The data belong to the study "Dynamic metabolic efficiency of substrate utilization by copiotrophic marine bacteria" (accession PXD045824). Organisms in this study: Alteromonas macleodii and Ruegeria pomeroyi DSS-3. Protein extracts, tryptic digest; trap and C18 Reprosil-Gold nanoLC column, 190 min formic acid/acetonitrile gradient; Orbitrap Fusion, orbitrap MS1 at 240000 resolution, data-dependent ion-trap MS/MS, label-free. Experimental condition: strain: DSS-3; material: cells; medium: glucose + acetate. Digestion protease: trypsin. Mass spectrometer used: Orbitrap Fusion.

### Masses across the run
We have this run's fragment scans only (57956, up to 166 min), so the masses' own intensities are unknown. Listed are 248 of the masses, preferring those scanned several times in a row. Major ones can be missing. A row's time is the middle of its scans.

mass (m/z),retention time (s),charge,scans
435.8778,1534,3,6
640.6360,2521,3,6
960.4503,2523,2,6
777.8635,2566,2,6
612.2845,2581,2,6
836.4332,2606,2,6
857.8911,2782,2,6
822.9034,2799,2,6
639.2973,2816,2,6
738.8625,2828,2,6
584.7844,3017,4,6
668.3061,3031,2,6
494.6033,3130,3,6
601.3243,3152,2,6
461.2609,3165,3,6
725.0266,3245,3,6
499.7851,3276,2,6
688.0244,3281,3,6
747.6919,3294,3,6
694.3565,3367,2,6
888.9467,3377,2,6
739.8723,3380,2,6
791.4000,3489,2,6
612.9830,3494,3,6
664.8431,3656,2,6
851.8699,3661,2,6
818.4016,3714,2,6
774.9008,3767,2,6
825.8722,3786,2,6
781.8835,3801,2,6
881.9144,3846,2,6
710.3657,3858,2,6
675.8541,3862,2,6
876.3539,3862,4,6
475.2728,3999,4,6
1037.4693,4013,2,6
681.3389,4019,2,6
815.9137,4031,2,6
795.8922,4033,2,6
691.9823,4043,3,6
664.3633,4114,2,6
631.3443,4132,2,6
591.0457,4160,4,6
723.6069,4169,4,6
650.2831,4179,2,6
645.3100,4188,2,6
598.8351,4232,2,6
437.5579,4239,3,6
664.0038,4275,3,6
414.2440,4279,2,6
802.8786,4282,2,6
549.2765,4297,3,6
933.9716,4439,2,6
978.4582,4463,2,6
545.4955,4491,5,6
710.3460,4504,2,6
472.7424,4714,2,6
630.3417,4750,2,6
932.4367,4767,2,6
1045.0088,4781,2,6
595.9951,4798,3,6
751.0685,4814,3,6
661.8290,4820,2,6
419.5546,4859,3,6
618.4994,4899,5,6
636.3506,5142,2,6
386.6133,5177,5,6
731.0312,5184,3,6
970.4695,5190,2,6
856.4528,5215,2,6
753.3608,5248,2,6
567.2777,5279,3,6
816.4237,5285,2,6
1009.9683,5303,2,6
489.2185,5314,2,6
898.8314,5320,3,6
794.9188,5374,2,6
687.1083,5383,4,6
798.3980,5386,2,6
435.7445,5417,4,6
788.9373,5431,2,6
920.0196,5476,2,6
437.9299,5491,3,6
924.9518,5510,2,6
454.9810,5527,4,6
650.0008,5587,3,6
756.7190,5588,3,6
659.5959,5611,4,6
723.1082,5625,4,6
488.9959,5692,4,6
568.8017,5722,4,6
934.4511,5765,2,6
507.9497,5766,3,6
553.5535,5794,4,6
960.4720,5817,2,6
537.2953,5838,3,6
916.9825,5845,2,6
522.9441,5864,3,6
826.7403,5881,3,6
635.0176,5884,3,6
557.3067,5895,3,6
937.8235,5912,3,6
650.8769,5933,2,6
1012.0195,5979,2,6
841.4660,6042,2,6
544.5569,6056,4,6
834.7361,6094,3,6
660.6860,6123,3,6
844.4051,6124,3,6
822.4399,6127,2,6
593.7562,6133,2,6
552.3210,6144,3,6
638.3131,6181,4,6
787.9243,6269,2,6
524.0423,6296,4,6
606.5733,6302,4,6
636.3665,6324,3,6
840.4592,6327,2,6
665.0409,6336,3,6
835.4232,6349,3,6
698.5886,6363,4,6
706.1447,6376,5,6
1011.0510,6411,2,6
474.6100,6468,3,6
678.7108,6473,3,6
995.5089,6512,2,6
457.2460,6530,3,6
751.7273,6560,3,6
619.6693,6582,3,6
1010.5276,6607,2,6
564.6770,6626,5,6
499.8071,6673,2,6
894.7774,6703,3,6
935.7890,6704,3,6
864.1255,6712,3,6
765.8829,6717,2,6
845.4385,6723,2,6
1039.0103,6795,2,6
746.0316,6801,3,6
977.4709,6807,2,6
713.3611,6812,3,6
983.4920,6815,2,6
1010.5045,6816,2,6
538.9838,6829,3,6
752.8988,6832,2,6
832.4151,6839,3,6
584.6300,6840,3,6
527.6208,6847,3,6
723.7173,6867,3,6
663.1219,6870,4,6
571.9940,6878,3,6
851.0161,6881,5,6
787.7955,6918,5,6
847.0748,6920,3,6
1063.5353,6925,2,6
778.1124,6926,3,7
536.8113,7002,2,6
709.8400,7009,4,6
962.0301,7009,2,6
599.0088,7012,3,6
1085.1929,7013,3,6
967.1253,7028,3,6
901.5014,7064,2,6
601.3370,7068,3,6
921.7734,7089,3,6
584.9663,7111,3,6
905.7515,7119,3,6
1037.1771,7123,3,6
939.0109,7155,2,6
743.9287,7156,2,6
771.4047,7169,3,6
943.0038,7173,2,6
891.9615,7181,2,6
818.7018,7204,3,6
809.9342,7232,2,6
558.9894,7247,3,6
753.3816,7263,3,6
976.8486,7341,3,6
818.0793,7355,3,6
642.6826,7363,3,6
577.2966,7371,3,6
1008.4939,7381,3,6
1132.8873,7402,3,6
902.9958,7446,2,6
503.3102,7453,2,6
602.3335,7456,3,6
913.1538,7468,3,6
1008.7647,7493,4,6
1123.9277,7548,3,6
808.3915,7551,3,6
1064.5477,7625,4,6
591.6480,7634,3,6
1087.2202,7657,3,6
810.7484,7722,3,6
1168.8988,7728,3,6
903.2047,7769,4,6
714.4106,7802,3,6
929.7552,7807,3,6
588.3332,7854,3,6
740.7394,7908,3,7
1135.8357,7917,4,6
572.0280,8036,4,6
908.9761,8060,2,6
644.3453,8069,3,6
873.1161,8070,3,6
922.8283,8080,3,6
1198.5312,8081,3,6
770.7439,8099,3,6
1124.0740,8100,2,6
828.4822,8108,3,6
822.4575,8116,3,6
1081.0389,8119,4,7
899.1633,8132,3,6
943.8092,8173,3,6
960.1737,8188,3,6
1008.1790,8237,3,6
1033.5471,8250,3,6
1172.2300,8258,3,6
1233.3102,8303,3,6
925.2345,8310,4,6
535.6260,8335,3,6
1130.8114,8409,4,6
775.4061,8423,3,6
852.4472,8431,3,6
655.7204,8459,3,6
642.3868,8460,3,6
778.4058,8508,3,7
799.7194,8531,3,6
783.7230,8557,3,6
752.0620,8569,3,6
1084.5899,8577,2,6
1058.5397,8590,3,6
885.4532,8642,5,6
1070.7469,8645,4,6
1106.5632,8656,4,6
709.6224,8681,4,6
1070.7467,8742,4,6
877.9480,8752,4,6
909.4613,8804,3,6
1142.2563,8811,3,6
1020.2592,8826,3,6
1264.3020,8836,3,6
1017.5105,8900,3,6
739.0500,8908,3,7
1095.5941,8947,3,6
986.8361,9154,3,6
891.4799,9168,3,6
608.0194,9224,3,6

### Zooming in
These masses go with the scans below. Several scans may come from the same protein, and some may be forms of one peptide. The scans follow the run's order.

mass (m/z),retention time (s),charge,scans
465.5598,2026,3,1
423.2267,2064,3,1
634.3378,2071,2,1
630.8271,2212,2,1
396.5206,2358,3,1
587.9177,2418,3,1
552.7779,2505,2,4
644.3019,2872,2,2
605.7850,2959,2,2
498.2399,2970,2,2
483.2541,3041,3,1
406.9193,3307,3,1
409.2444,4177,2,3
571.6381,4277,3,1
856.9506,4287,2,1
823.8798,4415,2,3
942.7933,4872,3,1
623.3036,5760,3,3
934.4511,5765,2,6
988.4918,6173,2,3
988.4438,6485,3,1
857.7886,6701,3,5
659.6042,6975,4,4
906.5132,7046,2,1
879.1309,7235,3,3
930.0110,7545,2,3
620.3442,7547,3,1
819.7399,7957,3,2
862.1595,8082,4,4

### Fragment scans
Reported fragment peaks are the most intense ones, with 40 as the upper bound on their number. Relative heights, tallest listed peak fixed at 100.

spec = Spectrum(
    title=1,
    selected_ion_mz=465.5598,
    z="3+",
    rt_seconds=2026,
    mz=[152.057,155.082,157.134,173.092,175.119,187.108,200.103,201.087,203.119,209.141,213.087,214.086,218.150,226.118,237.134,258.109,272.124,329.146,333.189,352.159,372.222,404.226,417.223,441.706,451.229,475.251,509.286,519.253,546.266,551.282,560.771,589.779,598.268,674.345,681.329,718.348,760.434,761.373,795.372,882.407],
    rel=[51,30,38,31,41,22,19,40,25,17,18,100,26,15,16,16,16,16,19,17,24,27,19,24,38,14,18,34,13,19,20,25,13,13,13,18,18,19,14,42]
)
Sequence: AGAEAISNGDHGPAK
Confidence: confident, 99%
Alternatives: none in contention
Peak labels: 882.407 is y9, 218.150 is y2, 589.779 is y12-NH3++, 441.706 is y9++, 372.222 is y4, 200.103 is b3, 509.286 is y5, 258.109 is GAE internal, 272.124 is AEA internal, 329.146 is b4, 226.118 is GPA internal, 795.372 is y8, 681.329 is y7

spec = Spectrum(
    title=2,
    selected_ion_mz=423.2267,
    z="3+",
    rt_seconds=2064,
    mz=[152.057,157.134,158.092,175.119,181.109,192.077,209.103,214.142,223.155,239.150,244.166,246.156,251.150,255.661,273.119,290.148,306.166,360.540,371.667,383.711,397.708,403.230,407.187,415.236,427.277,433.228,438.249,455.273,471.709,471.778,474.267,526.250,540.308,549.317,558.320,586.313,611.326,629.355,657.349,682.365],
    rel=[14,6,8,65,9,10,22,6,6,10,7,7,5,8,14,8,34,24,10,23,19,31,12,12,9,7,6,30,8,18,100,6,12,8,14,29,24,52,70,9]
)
Sequence: VRQAMAHAIDR
Confidence: confident, 99%
Alternatives: none in contention
Peak labels: 474.267 is y4, 657.349 is b6, 175.119 is y1, 629.355 is a6, 306.166 is y5++, 403.230 is y3, 455.273 is b4, 586.313 is b5, 611.326 is y5, 209.103 is AH internal, 397.708 is b7++, 273.119 is y2-NH3, 558.320 is a5, 239.150 is b2-NH3, 682.365 is y6, 427.277 is a4, 181.109 is AH-CO internal, 290.148 is y2, 158.092 is y1-NH3, 433.228 is b8++, 438.249 is b4-NH3

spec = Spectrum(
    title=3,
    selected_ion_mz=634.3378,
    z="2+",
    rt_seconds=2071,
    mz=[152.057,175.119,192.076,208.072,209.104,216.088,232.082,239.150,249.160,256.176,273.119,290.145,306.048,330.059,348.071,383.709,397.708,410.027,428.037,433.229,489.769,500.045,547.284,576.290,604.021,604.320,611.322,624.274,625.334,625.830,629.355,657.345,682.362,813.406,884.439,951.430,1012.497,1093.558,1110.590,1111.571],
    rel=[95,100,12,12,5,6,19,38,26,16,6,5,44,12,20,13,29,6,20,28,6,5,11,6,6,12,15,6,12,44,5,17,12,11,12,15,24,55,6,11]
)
The same neutral mass as scan 2, in a different charge state and at about the same time. Shared peaks include scan 2's b6, b7++, b8++, y1, y2, y5 and y6.
Sequence: VRQAMAHAIDR
Confidence: confident, 99%
Alternatives: none in contention
Peak labels: 175.119 is y1, 1093.558 is b10, 625.830 is p-NH3++, 239.150 is b2-NH3, 397.708 is b7++, 433.229 is b8++, 1012.497 is y9, 657.345 is b6, 256.176 is b2, 611.322 is y5, 625.334 is p-H2O++, 884.439 is y8, 682.362 is y6, 813.406 is y7, 547.284 is b10++, 273.119 is y2-NH3, 489.769 is b9++, 576.290 is y10-NH3++, 209.104 is AH internal, 629.355 is a6, 290.145 is y2

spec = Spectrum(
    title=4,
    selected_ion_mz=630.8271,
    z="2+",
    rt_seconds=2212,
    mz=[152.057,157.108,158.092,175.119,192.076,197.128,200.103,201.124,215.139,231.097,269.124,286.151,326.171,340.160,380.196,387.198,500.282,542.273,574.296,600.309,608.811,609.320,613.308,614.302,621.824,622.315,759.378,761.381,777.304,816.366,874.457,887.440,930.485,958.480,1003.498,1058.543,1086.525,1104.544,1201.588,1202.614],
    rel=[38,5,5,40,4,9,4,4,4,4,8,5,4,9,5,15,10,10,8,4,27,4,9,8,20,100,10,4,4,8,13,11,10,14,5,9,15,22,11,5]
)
Sequence: RTELMQQAQR
Confidence: confident, 99%
Alternatives: none in contention
Peak labels: 622.315 is p-NH3++, 175.119 is y1, 1104.544 is y9, 621.824 is p-H2O++, 387.198 is b3, 1086.525 is b9, 958.480 is b8, 874.457 is y7, 887.440 is b7, 759.378 is b6, 930.485 is a8, 500.282 is b4, 1058.543 is a9, 613.308 is b5-H2O, 614.302 is b5-NH3, 286.151 is y2-NH3, 157.108 is y1-H2O, 380.196 is b6++, 1003.498 is y8, 158.092 is y1-NH3, 200.103 is QA internal, 231.097 is TE internal

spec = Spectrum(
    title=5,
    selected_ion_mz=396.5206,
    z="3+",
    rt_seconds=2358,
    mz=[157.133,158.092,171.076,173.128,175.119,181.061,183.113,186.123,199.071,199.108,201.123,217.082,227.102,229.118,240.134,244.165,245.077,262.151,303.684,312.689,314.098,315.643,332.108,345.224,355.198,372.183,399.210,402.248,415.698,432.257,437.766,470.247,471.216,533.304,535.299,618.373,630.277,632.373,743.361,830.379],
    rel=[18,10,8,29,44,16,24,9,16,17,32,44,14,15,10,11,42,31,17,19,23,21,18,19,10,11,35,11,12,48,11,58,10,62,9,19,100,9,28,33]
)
Sequence: LDESLC[Carbamidomethyl]AHSR
Confidence: confident, 99%
Alternatives: none in contention
Peak labels: 630.277 is y5, 470.247 is y4, 217.082 is ES internal, 175.119 is y1, 245.077 is DE internal, 399.210 is y3, 201.123 is a2, 262.151 is y2, 743.361 is y6, 314.098 is DES-H2O internal, 315.643 is y5++, 332.108 is DES internal, 199.071 is ES-H2O internal, 229.118 is b2, 415.698 is y7++, 372.183 is y6++, 158.092 is y1-NH3, 471.216 is y8-H2O++

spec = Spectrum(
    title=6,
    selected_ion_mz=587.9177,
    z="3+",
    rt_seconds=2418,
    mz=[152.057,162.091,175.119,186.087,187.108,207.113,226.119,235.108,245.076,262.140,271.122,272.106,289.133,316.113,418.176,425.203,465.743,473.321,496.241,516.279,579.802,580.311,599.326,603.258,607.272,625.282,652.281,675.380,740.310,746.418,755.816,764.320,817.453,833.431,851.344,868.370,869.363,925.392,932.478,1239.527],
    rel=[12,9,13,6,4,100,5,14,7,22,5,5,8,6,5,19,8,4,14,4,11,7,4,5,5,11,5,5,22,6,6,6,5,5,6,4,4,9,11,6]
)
Sequence: SFC[Carbamidomethyl]KENAGQDEAYDK
Confidence: confident, 99%
Alternatives: none in contention
Peak labels: 207.113 is a2, 740.310 is y6, 262.140 is y2, 425.203 is y3, 496.241 is y4, 235.108 is b2, 625.282 is y5, 925.392 is y8, 289.133 is C[Carbamidomethyl]K internal, 245.076 is DE internal, 755.816 is y13-NH3++, 316.113 is DEA internal, 764.320 is y13++, 186.087 is NA internal, 851.344 is y7-NH3, 652.281 is b5, 418.176 is C[Carbamidomethyl]KE internal, 607.272 is y5-H2O, 868.370 is y7
Looks chimeric with: AAVDAASDKLGR, 2+, precursor 587.31. Ions: 175.119 is y1, 473.321 is y4, 675.380 is y6, 746.418 is y7, 817.453 is y8, 932.478 is y9

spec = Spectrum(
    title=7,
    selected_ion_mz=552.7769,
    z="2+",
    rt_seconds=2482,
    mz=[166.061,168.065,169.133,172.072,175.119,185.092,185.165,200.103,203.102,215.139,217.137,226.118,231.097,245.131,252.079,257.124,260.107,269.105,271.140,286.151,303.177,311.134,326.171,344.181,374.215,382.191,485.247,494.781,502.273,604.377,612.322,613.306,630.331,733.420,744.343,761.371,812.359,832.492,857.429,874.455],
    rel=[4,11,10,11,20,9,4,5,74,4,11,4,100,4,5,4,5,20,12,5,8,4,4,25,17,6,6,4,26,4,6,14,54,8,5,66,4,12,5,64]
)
Relative to scan 4, the neutral mass is about 156.10 Da lighter. Recurring here: that scan's y1 and y7. Shifted by that mass: scan 4's b3 to 231.097 (b2 here), b4 to 344.181 (b3 here).
Sequence: TELMQQAQR
Confidence: confident, 99%
Alternatives: none in contention
Peak labels: 231.097 is b2, 203.102 is a2, 761.371 is y6, 874.455 is y7, 630.331 is y5, 502.273 is y4, 344.181 is b3, 175.119 is y1, 374.215 is y3, 613.306 is y5-NH3, 217.137 is LM-CO internal, 303.177 is y2, 485.247 is y4-NH3, 286.151 is y2-NH3, 260.107 is MQ internal, 857.429 is y7-NH3, 744.343 is y6-NH3, 200.103 is QA internal, 326.171 is b3-H2O, 245.131 is LM internal, 257.124 is QQ internal

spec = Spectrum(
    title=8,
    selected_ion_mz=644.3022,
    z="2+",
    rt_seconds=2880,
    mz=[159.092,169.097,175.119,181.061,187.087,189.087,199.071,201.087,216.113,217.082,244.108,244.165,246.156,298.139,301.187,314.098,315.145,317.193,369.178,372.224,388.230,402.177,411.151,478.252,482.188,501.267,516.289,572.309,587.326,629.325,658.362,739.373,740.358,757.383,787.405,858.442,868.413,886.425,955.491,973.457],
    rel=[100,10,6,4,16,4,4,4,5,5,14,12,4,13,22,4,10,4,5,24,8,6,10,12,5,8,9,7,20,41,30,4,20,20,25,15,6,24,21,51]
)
Sequence: AGWSEQGAEAGPK
Confidence: confident, 99%
Alternatives: none in contention
Peak labels: 159.092 is immonium W, 973.457 is y10, 629.325 is y7, 372.224 is y4, 886.425 is y9, 301.187 is y3, 757.383 is y8, 740.358 is y8-NH3, 244.108 is GW internal, 244.165 is y2, 315.145 is b3, 501.267 is y5, 572.309 is y6, 868.413 is y9-H2O, 402.177 is b4, 216.113 is GW-CO internal, 217.082 is SE internal, 201.087 is AE internal, 199.071 is SE-H2O internal, 739.373 is y8-H2O, 189.087 is SE-CO internal

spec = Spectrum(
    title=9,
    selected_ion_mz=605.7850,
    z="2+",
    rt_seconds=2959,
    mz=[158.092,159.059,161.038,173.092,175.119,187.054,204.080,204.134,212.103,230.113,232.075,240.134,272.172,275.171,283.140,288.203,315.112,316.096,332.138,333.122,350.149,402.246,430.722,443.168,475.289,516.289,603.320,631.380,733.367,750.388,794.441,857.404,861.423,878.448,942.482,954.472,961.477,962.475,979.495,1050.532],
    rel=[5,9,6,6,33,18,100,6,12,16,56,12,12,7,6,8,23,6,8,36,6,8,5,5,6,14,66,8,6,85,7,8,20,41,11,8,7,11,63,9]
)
Sequence: C[Carbamidomethyl]ATQFSNNIR
Confidence: confident, 99%
Alternatives: none in contention
Peak labels: 204.080 is a2, 750.388 is y6, 603.320 is y5, 979.495 is y8, 232.075 is b2, 878.448 is y7, 333.122 is b3, 175.119 is y1, 315.112 is b3-H2O, 861.423 is y7-NH3, 230.113 is TQ internal, 516.289 is y4, 212.103 is TQ-H2O internal, 962.475 is y8-NH3, 1050.532 is y9, 288.203 is y2, 402.246 is y3, 961.477 is y8-H2O, 173.092 is AT internal, 733.367 is y6-NH3, 443.168 is b4-H2O, 158.092 is y1-NH3, 430.722 is y7-H2O++

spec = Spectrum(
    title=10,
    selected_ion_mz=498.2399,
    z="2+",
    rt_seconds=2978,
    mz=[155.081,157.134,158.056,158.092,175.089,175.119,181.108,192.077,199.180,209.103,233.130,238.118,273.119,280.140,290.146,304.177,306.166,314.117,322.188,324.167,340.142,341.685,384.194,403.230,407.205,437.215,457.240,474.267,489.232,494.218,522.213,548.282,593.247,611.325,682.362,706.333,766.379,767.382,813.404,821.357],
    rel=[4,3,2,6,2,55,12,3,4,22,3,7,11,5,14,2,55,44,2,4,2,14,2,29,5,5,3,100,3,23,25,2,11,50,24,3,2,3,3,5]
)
Relative to scan 2, this peptide measures about 272.19 Da lighter. Recurring here: that scan's y1, y2, y3, y4, y5, y5++ and y6. Shifted by that mass: that scan's b5 to 314.117 (b3 here).
Sequence: [Gln->pyro-Glu]-QAMAHAIDR
Confidence: confident, 99%
Alternatives: none in contention
Peak labels: 474.267 is y4, 306.166 is y5++, 175.119 is y1, 611.325 is y5, 314.117 is b3, 403.230 is y3, 522.213 is b5, 682.362 is y6, 494.218 is a5, 209.103 is AH internal, 290.146 is y2, 341.685 is y6++, 181.108 is AH-CO internal, 593.247 is b6, 273.119 is y2-NH3, 158.092 is y1-NH3, 407.205 is y7++, 821.357 is b8, 280.140 is AHA internal, 437.215 is HAID internal, 155.081 is a2, 457.240 is y4-NH3, 706.333 is b7, 489.232 is p-H2O++, 813.404 is y7, 322.188 is HAI internal, 340.142 is MAH internal

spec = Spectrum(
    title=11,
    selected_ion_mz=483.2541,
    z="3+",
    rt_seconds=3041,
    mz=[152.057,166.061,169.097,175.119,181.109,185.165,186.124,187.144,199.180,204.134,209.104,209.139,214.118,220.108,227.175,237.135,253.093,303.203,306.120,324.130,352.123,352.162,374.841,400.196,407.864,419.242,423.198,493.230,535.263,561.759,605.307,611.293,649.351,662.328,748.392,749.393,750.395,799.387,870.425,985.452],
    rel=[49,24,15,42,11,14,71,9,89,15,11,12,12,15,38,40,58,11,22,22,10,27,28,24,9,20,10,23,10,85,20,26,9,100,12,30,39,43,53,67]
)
Sequence: LLVHDAHGGEMIR
Confidence: confident, 99%
Alternatives: none in contention
Peak labels: 662.328 is y6, 199.180 is a2, 561.759 is y10++, 985.452 is y9, 253.093 is HD internal, 870.425 is y8, 799.387 is y7, 175.119 is y1, 237.135 is VH internal, 227.175 is b2, 374.841 is y10+++, 352.162 is VHD internal, 611.293 is y11++, 400.196 is y7++, 493.230 is y9++, 324.130 is HDA internal, 605.307 is y5, 419.242 is y3, 209.139 is VH-CO internal, 181.109 is AH-CO internal, 209.104 is AH internal, 423.198 is VHDA internal, 407.864 is y11+++

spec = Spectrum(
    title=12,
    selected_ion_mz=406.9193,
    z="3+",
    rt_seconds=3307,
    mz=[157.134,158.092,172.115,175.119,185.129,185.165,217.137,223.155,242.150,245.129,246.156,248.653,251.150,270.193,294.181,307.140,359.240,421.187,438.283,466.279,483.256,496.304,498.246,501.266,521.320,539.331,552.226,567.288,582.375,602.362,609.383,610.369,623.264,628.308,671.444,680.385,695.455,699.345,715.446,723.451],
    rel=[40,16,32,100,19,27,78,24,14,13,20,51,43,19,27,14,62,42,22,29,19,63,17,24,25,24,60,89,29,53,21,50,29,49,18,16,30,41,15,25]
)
Sequence: RLPATALHLAR
Confidence: confident, 99%
Alternatives: none in contention
Peak labels: 175.119 is y1, 496.304 is y4, 359.240 is y3, 248.653 is y4++, 610.369 is b6, 695.455 is a7, 466.279 is y9-H2O++, 582.375 is a6, 723.451 is b7, 521.320 is b5-H2O, 539.331 is b5, 438.283 is b4, 609.383 is y5, 246.156 is y2, 270.193 is b2, 158.092 is y1-NH3
Looks chimeric with: DKGLSPAMMDR, 3+, precursor 407.53. Ions: 421.187 is y3, 501.266 is b5, 552.226 is y4, 623.264 is y5

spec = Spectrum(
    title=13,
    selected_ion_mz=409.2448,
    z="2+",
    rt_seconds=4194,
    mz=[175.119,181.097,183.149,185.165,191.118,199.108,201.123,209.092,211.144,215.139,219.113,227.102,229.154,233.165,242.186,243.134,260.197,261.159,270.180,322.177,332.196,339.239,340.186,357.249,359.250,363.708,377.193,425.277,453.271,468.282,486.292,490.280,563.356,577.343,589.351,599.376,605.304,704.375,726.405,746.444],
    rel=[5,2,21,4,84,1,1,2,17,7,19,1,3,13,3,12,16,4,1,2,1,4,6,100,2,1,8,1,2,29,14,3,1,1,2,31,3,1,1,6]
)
Sequence: AFIEPLK
Confidence: confident, 99%
Alternatives: none in contention
Peak labels: 357.249 is y3, 191.118 is a2, 599.376 is y5, 468.282 is y4-H2O, 183.149 is PL-CO internal, 219.113 is b2, 211.144 is PL internal, 260.197 is y2, 486.292 is y4, 233.165 is FI-CO internal, 243.134 is IE internal, 215.139 is IE-CO internal, 340.186 is IEP internal, 746.444 is y6, 339.239 is y3-H2O, 261.159 is FI internal, 242.186 is y2-H2O, 209.092 is EP-H2O internal, 322.177 is IEP-H2O internal, 453.271 is IEPL internal, 199.108 is EP-CO internal, 332.196 is b3, 227.102 is EP internal

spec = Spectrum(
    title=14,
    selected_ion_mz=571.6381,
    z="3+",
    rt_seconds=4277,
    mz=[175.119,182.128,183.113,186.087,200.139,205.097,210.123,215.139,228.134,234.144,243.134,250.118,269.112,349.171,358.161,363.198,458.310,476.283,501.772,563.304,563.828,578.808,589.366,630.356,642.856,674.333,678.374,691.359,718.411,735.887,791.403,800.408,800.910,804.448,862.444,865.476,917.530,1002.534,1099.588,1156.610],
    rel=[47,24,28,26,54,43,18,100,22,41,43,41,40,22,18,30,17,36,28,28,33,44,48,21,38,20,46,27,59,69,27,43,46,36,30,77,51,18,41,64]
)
Sequence: IEDAKGPHFEILSTR
Confidence: confident, 99%
Alternatives: none in contention
Peak labels: 215.139 is a2, 865.476 is y7, 735.887 is y13++, 1156.610 is y10, 718.411 is y6, 200.139 is AK internal, 589.366 is y5, 175.119 is y1, 678.374 is y12++, 800.910 is y14++ isotope, 578.808 is y10++, 243.134 is b2, 800.408 is y14++, 1099.588 is y9, 642.856 is y11++, 476.283 is y4, 363.198 is y3, 501.772 is y8++, 791.403 is y14-H2O++, 1002.534 is y8, 358.161 is b3

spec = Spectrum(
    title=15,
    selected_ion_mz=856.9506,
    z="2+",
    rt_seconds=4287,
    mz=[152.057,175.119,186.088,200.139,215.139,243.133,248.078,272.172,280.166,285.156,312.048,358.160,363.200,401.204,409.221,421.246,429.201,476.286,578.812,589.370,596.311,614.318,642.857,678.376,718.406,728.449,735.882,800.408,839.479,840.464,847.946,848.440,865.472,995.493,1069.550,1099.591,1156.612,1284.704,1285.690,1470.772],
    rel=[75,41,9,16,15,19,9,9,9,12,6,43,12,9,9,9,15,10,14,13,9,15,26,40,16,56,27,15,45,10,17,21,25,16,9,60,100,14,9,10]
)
Same neutral mass as scan 14, at another charge and at about the same time. The peaks in common include that scan's y7, y9, y10, y10++, y11++, y12++, y13++ and y14++.
Sequence: IEDAKGPHFEILSTR
Confidence: confident, 99%
Alternatives: none in contention
Peak labels: 1156.612 is y10, 1099.591 is y9, 358.160 is b3, 175.119 is y1, 678.376 is y12++, 735.882 is y13++, 642.857 is y11++, 865.472 is y7, 848.440 is b8, 243.133 is b2, 847.946 is p-H2O++, 200.139 is AK internal, 718.406 is y6, 995.493 is b9, 800.408 is y14++, 215.139 is a2, 614.318 is b6, 429.201 is b4, 1284.704 is y11, 578.812 is y10++, 589.370 is y5, 363.200 is y3, 1470.772 is y13, 476.286 is y4, 596.311 is b6-H2O, 401.204 is a4

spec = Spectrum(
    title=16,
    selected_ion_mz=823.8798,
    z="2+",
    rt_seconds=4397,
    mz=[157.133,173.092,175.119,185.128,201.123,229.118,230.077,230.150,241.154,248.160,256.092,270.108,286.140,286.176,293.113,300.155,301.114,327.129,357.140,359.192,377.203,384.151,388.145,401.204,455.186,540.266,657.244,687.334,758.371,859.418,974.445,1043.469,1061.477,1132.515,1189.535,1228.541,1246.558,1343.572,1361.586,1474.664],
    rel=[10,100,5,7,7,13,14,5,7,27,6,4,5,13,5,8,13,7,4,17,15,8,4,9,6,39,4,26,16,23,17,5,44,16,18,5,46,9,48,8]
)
Sequence: TALDGGASDTAFYETK
Confidence: confident, 99%
Alternatives: none in contention
Peak labels: 173.092 is b2, 1361.586 is y13, 1246.558 is y12, 1061.477 is y9, 540.266 is y4, 248.160 is y2, 687.334 is y5, 859.418 is y7, 1189.535 is y11, 359.192 is y3-H2O, 974.445 is y8, 1132.515 is y10, 758.371 is y6, 377.203 is y3, 230.077 is DGG internal, 301.114 is DGGA internal, 229.118 is LD internal, 286.176 is b3, 157.133 is AL-CO internal, 401.204 is b4, 1343.572 is y13-H2O, 300.155 is ALD internal, 1474.664 is y14, 201.123 is LD-CO internal, 185.128 is AL internal, 1043.469 is y9-H2O, 286.140 is LDG internal, 230.150 is y2-H2O, 293.113 is YE internal, 1228.541 is y12-H2O

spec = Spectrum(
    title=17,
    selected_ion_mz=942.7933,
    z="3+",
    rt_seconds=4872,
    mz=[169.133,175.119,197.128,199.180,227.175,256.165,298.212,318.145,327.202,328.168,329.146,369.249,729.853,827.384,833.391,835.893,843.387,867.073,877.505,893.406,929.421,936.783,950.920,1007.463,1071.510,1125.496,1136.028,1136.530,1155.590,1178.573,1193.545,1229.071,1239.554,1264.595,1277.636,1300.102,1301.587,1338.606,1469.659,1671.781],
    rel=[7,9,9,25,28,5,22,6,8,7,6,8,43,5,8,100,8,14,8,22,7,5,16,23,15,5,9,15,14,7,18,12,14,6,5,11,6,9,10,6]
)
Sequence: unassigned

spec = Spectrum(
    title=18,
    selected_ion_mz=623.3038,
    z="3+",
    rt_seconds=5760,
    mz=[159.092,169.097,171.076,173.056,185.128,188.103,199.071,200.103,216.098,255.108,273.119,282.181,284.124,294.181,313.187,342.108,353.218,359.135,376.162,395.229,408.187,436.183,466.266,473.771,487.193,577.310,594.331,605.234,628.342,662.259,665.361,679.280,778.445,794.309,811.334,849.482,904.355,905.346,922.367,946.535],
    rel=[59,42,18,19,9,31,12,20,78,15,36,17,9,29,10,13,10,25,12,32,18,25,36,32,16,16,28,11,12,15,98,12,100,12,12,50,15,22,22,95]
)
Sequence: NTGYWGDQPALAQATFK
Confidence: confident, 99%
Alternatives: none in contention
Peak labels: 778.445 is y7, 665.361 is y6, 946.535 is y9, 216.098 is b2, 159.092 is immonium W, 849.482 is y8, 169.097 is PA internal, 466.266 is y4, 273.119 is b3, 473.771 is y9++, 395.229 is y3, 188.103 is a2, 294.181 is y2, 359.135 is WGD internal, 436.183 is b4, 905.346 is b8-NH3, 922.367 is b8, 200.103 is AQ internal, 173.056 is GD internal, 408.187 is a4, 282.181 is PAL internal, 487.193 is WGDQ internal, 255.108 is b3-H2O, 904.355 is b8-H2O, 662.259 is b6-NH3, 794.309 is b7, 679.280 is b6, 199.071 is b2-NH3, 605.234 is b5-NH3, 353.218 is PALA internal, 313.187 is LAQ internal, 185.128 is AL internal

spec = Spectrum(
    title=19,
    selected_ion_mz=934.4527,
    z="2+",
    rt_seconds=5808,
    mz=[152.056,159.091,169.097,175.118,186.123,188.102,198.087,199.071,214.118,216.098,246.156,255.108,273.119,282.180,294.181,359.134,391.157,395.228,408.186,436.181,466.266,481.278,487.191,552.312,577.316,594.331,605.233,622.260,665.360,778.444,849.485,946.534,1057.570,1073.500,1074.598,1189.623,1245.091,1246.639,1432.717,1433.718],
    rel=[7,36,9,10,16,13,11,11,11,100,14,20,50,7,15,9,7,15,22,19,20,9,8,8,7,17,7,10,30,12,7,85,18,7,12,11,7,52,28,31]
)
The same neutral mass as scan 18, at another charge. Shared peaks include that scan's b4, y2, y3, y4, y6, y7, y8 and y9.
Sequence: NTGYWGDQPALAQATFK
Confidence: confident, 99%
Alternatives: none in contention
Peak labels: 216.098 is b2, 946.534 is y9, 1246.639 is y12, 273.119 is b3, 159.091 is immonium W, 1433.718 is y13 isotope, 665.360 is y6, 1432.717 is y13, 408.186 is a4, 255.108 is b3-H2O, 466.266 is y4, 436.181 is b4, 1057.570 is y10-NH3, 294.181 is y2, 395.228 is y3, 188.102 is a2, 778.444 is y7, 1074.598 is y10, 1189.623 is y11, 199.071 is b2-NH3, 198.087 is b2-H2O, 622.260 is b5, 359.134 is WGD internal, 169.097 is PA internal, 481.278 is PALAQ internal, 487.191 is WGDQ internal, 552.312 is PALAQA internal, 282.180 is PAL internal, 849.485 is y8, 605.233 is b5-NH3

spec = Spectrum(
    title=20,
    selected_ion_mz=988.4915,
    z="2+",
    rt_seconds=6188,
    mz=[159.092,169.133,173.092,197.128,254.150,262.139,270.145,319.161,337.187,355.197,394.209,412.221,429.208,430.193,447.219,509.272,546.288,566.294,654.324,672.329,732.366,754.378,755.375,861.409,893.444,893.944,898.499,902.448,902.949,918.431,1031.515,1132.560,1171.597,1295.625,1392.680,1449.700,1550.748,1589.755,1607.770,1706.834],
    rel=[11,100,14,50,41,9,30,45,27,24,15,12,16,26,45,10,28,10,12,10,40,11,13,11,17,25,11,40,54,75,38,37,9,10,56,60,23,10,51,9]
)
Sequence: TAPVGTGPYTLGEWVQGDK
Confidence: confident, 99%
Alternatives: none in contention
Peak labels: 169.133 is PV-CO internal, 918.431 is y8, 1449.700 is y13, 1392.680 is y12, 902.949 is y17++ isotope, 1607.770 is y15, 197.128 is PV internal, 319.161 is y3, 447.219 is y4, 254.150 is PVG internal, 902.448 is y17++, 732.366 is y6, 1031.515 is y9, 1132.560 is y10, 270.145 is b3, 546.288 is y5, 430.193 is y4-NH3, 893.944 is y17-NH3++, 355.197 is PVGT internal, 1550.748 is y14, 893.444 is y17-H2O++, 429.208 is y4-H2O, 173.092 is b2, 412.221 is PVGTG internal, 159.092 is immonium W, 861.409 is y7, 1589.755 is y15-H2O, 509.272 is b6-H2O, 1295.625 is y11, 566.294 is b7-H2O, 1706.834 is y16, 262.139 is y2

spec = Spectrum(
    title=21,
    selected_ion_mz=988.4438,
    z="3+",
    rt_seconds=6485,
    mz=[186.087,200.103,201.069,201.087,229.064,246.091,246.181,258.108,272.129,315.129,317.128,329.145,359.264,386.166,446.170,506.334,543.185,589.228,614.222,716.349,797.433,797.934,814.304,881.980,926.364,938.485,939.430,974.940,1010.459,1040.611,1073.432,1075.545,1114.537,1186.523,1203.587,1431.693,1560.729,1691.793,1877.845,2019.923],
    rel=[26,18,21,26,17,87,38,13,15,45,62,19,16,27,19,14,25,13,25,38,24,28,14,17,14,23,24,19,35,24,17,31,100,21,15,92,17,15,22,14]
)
Sequence: MNAENAEAIAAGEMEPMQHSSEEFIVK
Confidence: confident, 99%
Alternatives: none in contention
Peak labels: 1431.693 is y12, 246.091 is b2, 317.128 is b3, 315.129 is NAE internal, 246.181 is y2, 716.349 is y12++, 1010.459 is y18++, 1075.545 is y9, 386.166 is AENA internal, 186.087 is NA internal, 201.087 is AE internal, 614.222 is b6-NH3, 543.185 is b5-NH3, 939.430 is y16++, 938.485 is y8, 1877.845 is y16, 974.940 is y17++, 329.145 is AAGE internal, 446.170 is b4, 200.103 is AAG internal, 229.064 is b2-NH3, 1560.729 is y13, 359.264 is y3, 1691.793 is y14, 1203.587 is y10, 506.334 is y4, 814.304 is b8-NH3, 2019.923 is y18, 258.108 is AGE internal

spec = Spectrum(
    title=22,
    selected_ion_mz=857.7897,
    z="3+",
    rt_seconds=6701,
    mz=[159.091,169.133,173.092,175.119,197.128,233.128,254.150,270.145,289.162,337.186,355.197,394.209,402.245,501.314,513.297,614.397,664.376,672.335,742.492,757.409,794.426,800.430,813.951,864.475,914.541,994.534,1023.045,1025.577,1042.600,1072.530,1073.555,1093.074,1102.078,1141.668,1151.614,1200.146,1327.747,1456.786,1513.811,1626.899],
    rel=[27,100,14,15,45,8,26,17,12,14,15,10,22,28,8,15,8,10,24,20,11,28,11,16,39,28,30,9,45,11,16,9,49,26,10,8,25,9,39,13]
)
Relative to scan 20, this peptide measures about 595.38 Da heavier. Recurring here: that scan's b2 and b3. Shifted by that mass: that scan's y3 to 914.541 (y8 here), y4 to 1042.600 (y9 here), y5 to 1141.668 (y10 here), y6 to 1327.747 (y11 here), y7 to 1456.786 (y12 here).
Sequence: TAPVGTGPYTLGEWVQGDKIVLNR
Confidence: confident, 99%
Alternatives: none in contention
Peak labels: 169.133 is PV-CO internal, 1102.078 is y20++, 1042.600 is y9, 197.128 is PV internal, 914.541 is y8, 1513.811 is y13, 1023.045 is y18++, 501.314 is y4, 800.430 is y22+++, 994.534 is y17++, 159.091 is immonium W, 1141.668 is y10, 254.150 is PVG internal, 1327.747 is y11, 742.492 is y6, 402.245 is y3, 757.409 is y13++, 270.145 is b3, 864.475 is y15++, 614.397 is y5, 355.197 is PVGT internal, 175.119 is y1, 173.092 is b2, 1626.899 is y14, 289.162 is y2, 813.951 is y14++, 1151.614 is y21++, 1025.577 is y9-NH3, 1456.786 is y12, 1093.074 is y20-H2O++, 664.376 is y11++, 1200.146 is y22++

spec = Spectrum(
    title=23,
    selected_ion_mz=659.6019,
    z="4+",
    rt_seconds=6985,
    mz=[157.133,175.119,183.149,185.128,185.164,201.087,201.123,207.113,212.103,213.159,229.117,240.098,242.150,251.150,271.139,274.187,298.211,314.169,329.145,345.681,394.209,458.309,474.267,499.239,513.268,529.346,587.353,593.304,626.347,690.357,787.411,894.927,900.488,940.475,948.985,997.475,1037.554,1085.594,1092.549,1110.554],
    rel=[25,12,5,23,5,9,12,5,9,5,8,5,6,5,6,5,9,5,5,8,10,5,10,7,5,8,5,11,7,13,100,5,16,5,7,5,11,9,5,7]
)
Sequence: ALLAEAGLPNGFETTLHLPPPSYAR
Confidence: probable, 90%
Alternatives: none in contention
Peak labels: 787.411 is y7, 157.133 is a2, 185.128 is b2, 900.488 is y8, 690.357 is y6, 175.119 is y1, 593.304 is y5, 1037.554 is y9, 394.209 is y7++, 212.103 is PN internal, 201.087 is AE internal, 298.211 is b3, 345.681 is y6++, 948.985 is y17++, 626.347 is b7, 242.150 is AGL internal, 314.169 is LAE internal, 251.150 is LH internal, 329.145 is AEAG internal, 940.475 is y17-NH3++

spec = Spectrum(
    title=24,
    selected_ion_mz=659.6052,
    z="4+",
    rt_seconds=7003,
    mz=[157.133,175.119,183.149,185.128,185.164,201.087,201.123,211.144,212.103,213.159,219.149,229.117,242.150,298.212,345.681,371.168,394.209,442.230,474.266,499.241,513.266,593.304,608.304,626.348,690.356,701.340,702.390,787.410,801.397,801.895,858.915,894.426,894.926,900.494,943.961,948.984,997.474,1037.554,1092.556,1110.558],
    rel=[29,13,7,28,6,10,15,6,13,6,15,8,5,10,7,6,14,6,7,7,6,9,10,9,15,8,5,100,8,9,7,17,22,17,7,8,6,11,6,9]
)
Same precursor as scan 23 and at about the same time. The peaks in common include scan 23's y5, y6, y6++, y7, y7++, y8, y9 and y17++.
Sequence: ALLAEAGLPNGFETTLHLPPPSYAR
Confidence: probable, 90%
Alternatives: none in contention
Peak labels: 787.410 is y7, 157.133 is a2, 185.128 is b2, 900.494 is y8, 690.356 is y6, 394.209 is y7++, 175.119 is y1, 212.103 is PN internal, 1037.554 is y9, 298.212 is b3, 201.087 is AE internal, 593.304 is y5, 626.348 is b7, 948.984 is y17++, 183.149 is LP-CO internal, 345.681 is y6++, 211.144 is LP internal, 242.150 is AGL internal

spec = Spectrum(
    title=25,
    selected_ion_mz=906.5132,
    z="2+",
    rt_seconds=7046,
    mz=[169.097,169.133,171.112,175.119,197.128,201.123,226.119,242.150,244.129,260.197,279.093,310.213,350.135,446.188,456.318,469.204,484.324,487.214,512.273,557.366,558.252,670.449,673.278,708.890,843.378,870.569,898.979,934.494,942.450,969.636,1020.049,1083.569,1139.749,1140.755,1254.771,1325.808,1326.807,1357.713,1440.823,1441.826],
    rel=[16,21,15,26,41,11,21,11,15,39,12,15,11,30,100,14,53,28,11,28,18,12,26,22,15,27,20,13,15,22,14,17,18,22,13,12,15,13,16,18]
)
Sequence: AGDKDADGLVSLLTPVIK
Confidence: confident, 99%
Alternatives: none in contention
Peak labels: 456.318 is y4, 197.128 is PV internal, 260.197 is y2, 557.366 is y5, 487.214 is b5, 870.569 is y8, 673.278 is b7, 1140.755 is y11 isotope, 969.636 is y9, 169.133 is PV-CO internal, 1139.749 is y11, 1441.826 is y14 isotope, 558.252 is b6, 1440.823 is y14, 310.213 is PVI internal, 1326.807 is y13 isotope, 942.450 is b10, 244.129 is DK internal, 843.378 is b9, 171.112 is GL internal, 469.204 is b5-H2O, 1254.771 is y12, 1325.808 is y13, 670.449 is y6, 201.123 is SL internal

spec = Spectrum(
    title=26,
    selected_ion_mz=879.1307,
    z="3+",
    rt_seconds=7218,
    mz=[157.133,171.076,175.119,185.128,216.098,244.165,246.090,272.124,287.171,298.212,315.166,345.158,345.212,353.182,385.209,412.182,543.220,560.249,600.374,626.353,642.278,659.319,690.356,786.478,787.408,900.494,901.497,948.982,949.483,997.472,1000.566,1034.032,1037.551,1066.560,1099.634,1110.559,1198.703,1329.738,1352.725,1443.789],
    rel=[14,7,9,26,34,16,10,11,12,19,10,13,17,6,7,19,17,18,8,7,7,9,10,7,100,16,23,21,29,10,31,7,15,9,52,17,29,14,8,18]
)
The same neutral mass as scan 23, in a different charge state, but 4 min later. Shared peaks include that scan's b3, b7, y1, y6, y7, y8, y9 and y17++.
Sequence: ALLAEAGLPNGFETTLHLPPPSYAR
Confidence: probable, 90%
Alternatives: none in contention
Peak labels: 787.408 is y7, 949.483 is y17++ isotope, 185.128 is b2, 948.982 is y17++, 298.212 is b3, 900.494 is y8, 1037.551 is y9, 157.133 is a2, 272.124 is AEA internal, 690.356 is y6, 175.119 is y1, 1352.725 is y12, 626.353 is b7, 385.209 is LAEA internal, 1034.032 is y19++

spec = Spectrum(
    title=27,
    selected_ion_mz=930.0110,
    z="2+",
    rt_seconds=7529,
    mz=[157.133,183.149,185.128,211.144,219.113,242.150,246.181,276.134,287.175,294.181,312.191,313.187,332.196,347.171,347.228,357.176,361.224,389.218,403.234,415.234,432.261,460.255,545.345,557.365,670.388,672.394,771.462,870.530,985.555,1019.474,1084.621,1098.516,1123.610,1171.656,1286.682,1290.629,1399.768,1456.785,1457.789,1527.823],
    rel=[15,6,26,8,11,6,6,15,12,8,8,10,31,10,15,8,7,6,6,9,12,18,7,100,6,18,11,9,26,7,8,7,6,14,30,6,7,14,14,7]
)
Sequence: ALFAGIDSVDVVDPLTVK
Confidence: confident, 99%
Alternatives: none in contention
Peak labels: 557.365 is y5, 332.196 is b3, 1286.682 is y12, 185.128 is b2, 985.555 is y9, 460.255 is b5, 672.394 is y6, 347.228 is y3, 157.133 is a2, 276.134 is FAG internal, 1457.789 is y14 isotope, 1456.785 is y14, 1171.656 is y11, 432.261 is a5, 771.462 is y7, 219.113 is FA internal, 870.530 is y8, 312.191 is PLT internal, 211.144 is PL internal, 357.176 is AGID internal, 1084.621 is y10, 294.181 is PLT-H2O internal, 1399.768 is y13, 1527.823 is y15, 242.150 is AGI internal, 403.234 is b4, 389.218 is LFAG internal, 183.149 is PL-CO internal, 246.181 is y2

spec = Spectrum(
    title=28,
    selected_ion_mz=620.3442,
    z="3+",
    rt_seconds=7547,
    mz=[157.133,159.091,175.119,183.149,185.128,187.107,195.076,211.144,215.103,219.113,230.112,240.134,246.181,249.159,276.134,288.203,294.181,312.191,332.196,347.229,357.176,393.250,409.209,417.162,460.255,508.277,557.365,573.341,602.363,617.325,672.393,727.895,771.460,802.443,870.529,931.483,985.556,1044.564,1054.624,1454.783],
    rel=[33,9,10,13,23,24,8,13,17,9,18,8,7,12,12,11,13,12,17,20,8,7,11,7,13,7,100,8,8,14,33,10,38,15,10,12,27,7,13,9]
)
Same neutral mass as scan 27, at another charge and at about the same time. Shared peaks include that scan's b5, y2, y3, y5, y6, y7, y8 and y9.
Sequence: ALFAGIDSVDVVDPLTVK
Confidence: confident, 99%
Alternatives: none in contention
Peak labels: 557.365 is y5, 771.460 is y7, 157.133 is a2, 672.393 is y6, 985.556 is y9, 187.107 is SV internal, 185.128 is b2, 347.229 is y3, 332.196 is b3, 215.103 is VD internal, 460.255 is b5, 183.149 is PL-CO internal, 294.181 is PLT-H2O internal, 211.144 is PL internal, 312.191 is PLT internal, 276.134 is FAG internal, 870.529 is y8, 219.113 is FA internal, 573.341 is b6, 357.176 is AGID internal, 417.162 is DSVD internal, 246.181 is y2
Looks chimeric with: TQYLDFEKPLAEIEGKAEELR, 4+, precursor 620.57. Ions: 175.119 is y1, 230.112 is b2, 288.203 is y2, 617.325 is y5, 802.443 is y7, 931.483 is y8, 1044.564 is y9, 1454.783 is y13

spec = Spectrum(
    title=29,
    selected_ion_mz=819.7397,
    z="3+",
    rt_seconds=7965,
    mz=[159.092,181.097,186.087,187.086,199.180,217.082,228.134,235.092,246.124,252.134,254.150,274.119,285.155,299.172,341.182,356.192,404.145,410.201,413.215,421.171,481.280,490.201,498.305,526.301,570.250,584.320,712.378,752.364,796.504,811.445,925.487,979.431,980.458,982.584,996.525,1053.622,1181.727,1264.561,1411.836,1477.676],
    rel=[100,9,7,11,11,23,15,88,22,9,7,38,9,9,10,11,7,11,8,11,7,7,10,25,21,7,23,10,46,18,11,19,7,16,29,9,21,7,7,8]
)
Sequence: AGVQGLWVNAPTAANDLSAISWSE
Confidence: probable, 90%
Alternatives: none in contention
Peak labels: 159.092 is immonium W, 235.092 is y2, 274.119 is SW internal, 996.525 is b10, 526.301 is b6, 712.378 is b7, 217.082 is y2-H2O, 246.124 is SW-CO internal, 570.250 is PTAAND internal, 811.445 is b8, 228.134 is b3, 356.192 is b4, 925.487 is b9, 421.171 is y3, 498.305 is a6, 341.182 is APTA internal, 299.172 is QGL internal, 285.155 is GVQ internal, 413.215 is b5, 186.087 is QG internal

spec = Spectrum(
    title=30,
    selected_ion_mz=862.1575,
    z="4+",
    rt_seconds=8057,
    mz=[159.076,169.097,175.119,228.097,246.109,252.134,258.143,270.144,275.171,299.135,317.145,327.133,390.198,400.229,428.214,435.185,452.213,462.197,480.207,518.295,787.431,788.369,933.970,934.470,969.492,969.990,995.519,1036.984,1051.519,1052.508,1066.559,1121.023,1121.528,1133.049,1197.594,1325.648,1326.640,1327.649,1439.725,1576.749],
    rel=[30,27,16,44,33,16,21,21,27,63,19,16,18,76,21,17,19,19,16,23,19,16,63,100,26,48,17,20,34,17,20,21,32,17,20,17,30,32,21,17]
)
Sequence: QSPMDVTYGILPAPIGDDPEHWLNHFDPQR
Confidence: possible, 60%
Alternatives: none in contention
Peak labels: 400.229 is y3, 1121.528 is y19++ isotope, 1121.023 is y19++, 1036.984 is y17++, 175.119 is y1, 788.369 is y12++

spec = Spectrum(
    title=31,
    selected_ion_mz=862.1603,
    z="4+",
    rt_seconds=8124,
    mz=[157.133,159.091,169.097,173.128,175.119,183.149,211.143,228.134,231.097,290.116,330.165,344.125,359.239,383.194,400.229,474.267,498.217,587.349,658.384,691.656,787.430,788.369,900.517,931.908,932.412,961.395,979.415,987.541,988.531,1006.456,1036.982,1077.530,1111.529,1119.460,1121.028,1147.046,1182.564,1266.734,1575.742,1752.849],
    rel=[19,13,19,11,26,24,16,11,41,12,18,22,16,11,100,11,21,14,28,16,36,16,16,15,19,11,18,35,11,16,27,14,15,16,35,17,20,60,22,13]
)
Sequence: QSPMDVTYGILPAPIGDDPEHWLNHFDPQR
Confidence: probable, 90%
Alternatives: none in contention
Peak labels: 400.229 is y3, 1121.028 is y19++, 1036.982 is y17++, 175.119 is y1, 1575.742 is y12, 344.125 is PMD internal, 498.217 is PIGDD internal, 932.412 is y15++ isotope, 979.415 is b9, 691.656 is y17+++, 788.369 is y12++, 931.908 is y15++, 1077.530 is y28+++, 159.091 is immonium W, 961.395 is b9-H2O, 383.194 is PIGD internal

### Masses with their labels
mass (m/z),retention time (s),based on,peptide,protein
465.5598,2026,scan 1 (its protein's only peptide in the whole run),AGAEAISNGDHGPAK,"Alkaline phosphatase, putative (Q5LX48) (rests on one peptide)"
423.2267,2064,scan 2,VRQAMAHAIDR,"Peptide/opine/nickel uptake family ABC transporter, periplasmic substrate-binding protein (Q5LWP6)"
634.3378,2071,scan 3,VRQAMAHAIDR,"Peptide/opine/nickel uptake family ABC transporter, periplasmic substrate-binding protein (Q5LWP6)"
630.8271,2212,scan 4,RTELMQQAQR,"Peptide/opine/nickel uptake family ABC transporter, periplasmic substrate-binding protein (Q5LWP6)"
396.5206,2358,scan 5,LDESLC[Carbamidomethyl]AHSR,Iron-sulfur cluster-binding protein (Q5LSG8)
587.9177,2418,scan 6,SFC[Carbamidomethyl]KENAGQDEAYDK,3-methylmercaptopropionyl-CoA dehydrogenase (Q5LPD3)
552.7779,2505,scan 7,TELMQQAQR,"Peptide/opine/nickel uptake family ABC transporter, periplasmic substrate-binding protein (Q5LWP6)"
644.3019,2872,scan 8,AGWSEQGAEAGPK,Iron-sulfur cluster-binding protein (Q5LSG8)
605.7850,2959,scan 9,C[Carbamidomethyl]ATQFSNNIR,fabH-1
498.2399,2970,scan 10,[Gln->pyro-Glu]-QAMAHAIDR,"Peptide/opine/nickel uptake family ABC transporter, periplasmic substrate-binding protein (Q5LWP6)"
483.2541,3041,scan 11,LLVHDAHGGEMIR,Iron-sulfur cluster-binding protein (Q5LSG8)
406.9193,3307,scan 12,RLPATALHLAR,3-methylmercaptopropionyl-CoA dehydrogenase (Q5LPD3)
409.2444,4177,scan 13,AFIEPLK,3-methylmercaptopropionyl-CoA dehydrogenase (Q5LPD3)
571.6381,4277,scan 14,IEDAKGPHFEILSTR,fabH-1
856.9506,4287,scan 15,IEDAKGPHFEILSTR,fabH-1
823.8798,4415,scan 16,TALDGGASDTAFYETK,3-methylmercaptopropionyl-CoA dehydrogenase (Q5LPD3)
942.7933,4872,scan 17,unlabelled,-
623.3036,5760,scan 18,NTGYWGDQPALAQATFK,"Peptide/opine/nickel uptake family ABC transporter, periplasmic substrate-binding protein (Q5LWP6)"
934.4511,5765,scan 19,NTGYWGDQPALAQATFK,"Peptide/opine/nickel uptake family ABC transporter, periplasmic substrate-binding protein (Q5LWP6)"
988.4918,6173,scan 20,TAPVGTGPYTLGEWVQGDK,"Peptide/opine/nickel uptake family ABC transporter, periplasmic substrate-binding protein (Q5LWP6)"
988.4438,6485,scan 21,MNAENAEAIAAGEMEPMQHSSEEFIVK,fabH-1
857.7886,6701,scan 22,TAPVGTGPYTLGEWVQGDKIVLNR,"Peptide/opine/nickel uptake family ABC transporter, periplasmic substrate-binding protein (Q5LWP6)"
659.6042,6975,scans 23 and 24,ALLAEAGLPNGFETTLHLPPPSYAR,"Peptide/opine/nickel uptake family ABC transporter, periplasmic substrate-binding protein (Q5LWP6)"
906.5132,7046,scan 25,AGDKDADGLVSLLTPVIK,3-methylmercaptopropionyl-CoA dehydrogenase (Q5LPD3)
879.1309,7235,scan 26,ALLAEAGLPNGFETTLHLPPPSYAR,"Peptide/opine/nickel uptake family ABC transporter, periplasmic substrate-binding protein (Q5LWP6)"
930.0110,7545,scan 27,ALFAGIDSVDVVDPLTVK,"Peptide/opine/nickel uptake family ABC transporter, periplasmic substrate-binding protein (Q5LWP6)"
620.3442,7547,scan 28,ALFAGIDSVDVVDPLTVK,"Peptide/opine/nickel uptake family ABC transporter, periplasmic substrate-binding protein (Q5LWP6)"
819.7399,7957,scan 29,AGVQGLWVNAPTAANDLSAISWSE,"Peptide/opine/nickel uptake family ABC transporter, periplasmic substrate-binding protein (Q5LWP6)"
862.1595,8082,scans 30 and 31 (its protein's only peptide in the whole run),QSPMDVTYGILPAPIGDDPEHWLNHFDPQR,Uncharacterized protein (A0A850LIW0) (rests on one peptide)

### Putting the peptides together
- Scans 2, 3, 4, 7, 10, 18, 19, 20, 22, 23, 24, 26, 27, 28 and 29: 10 peptides of Peptide/opine/nickel uptake family ABC transporter, periplasmic substrate-binding protein (SPO0101, Q5LWP6). These scans cover residues 128-145, 177-217, 282-292, 334-358, 441-450 and 472-495 of its 495 residues.
- Scans 5, 8 and 11: 3 peptides of Iron-sulfur cluster-binding protein (SPO1800, Q5LSG8). These scans cover residues 85-97, 263-272 and 350-362 of its 649 residues.
- Scans 6, 12, 13, 16 and 25: 5 peptides of 3-methylmercaptopropionyl-CoA dehydrogenase (SPO2915, Q5LPD3). These scans cover residues 375-392, 467-488, 541-556 and 567-577 of its 593 residues.
- Scans 9, 14, 15 and 21: 3 peptides of 3-oxoacyl-[acyl-carrier-protein] synthase III (fabH-1, Q5LUY4). These scans cover residues 34-60 and 213-237 of its 375 residues.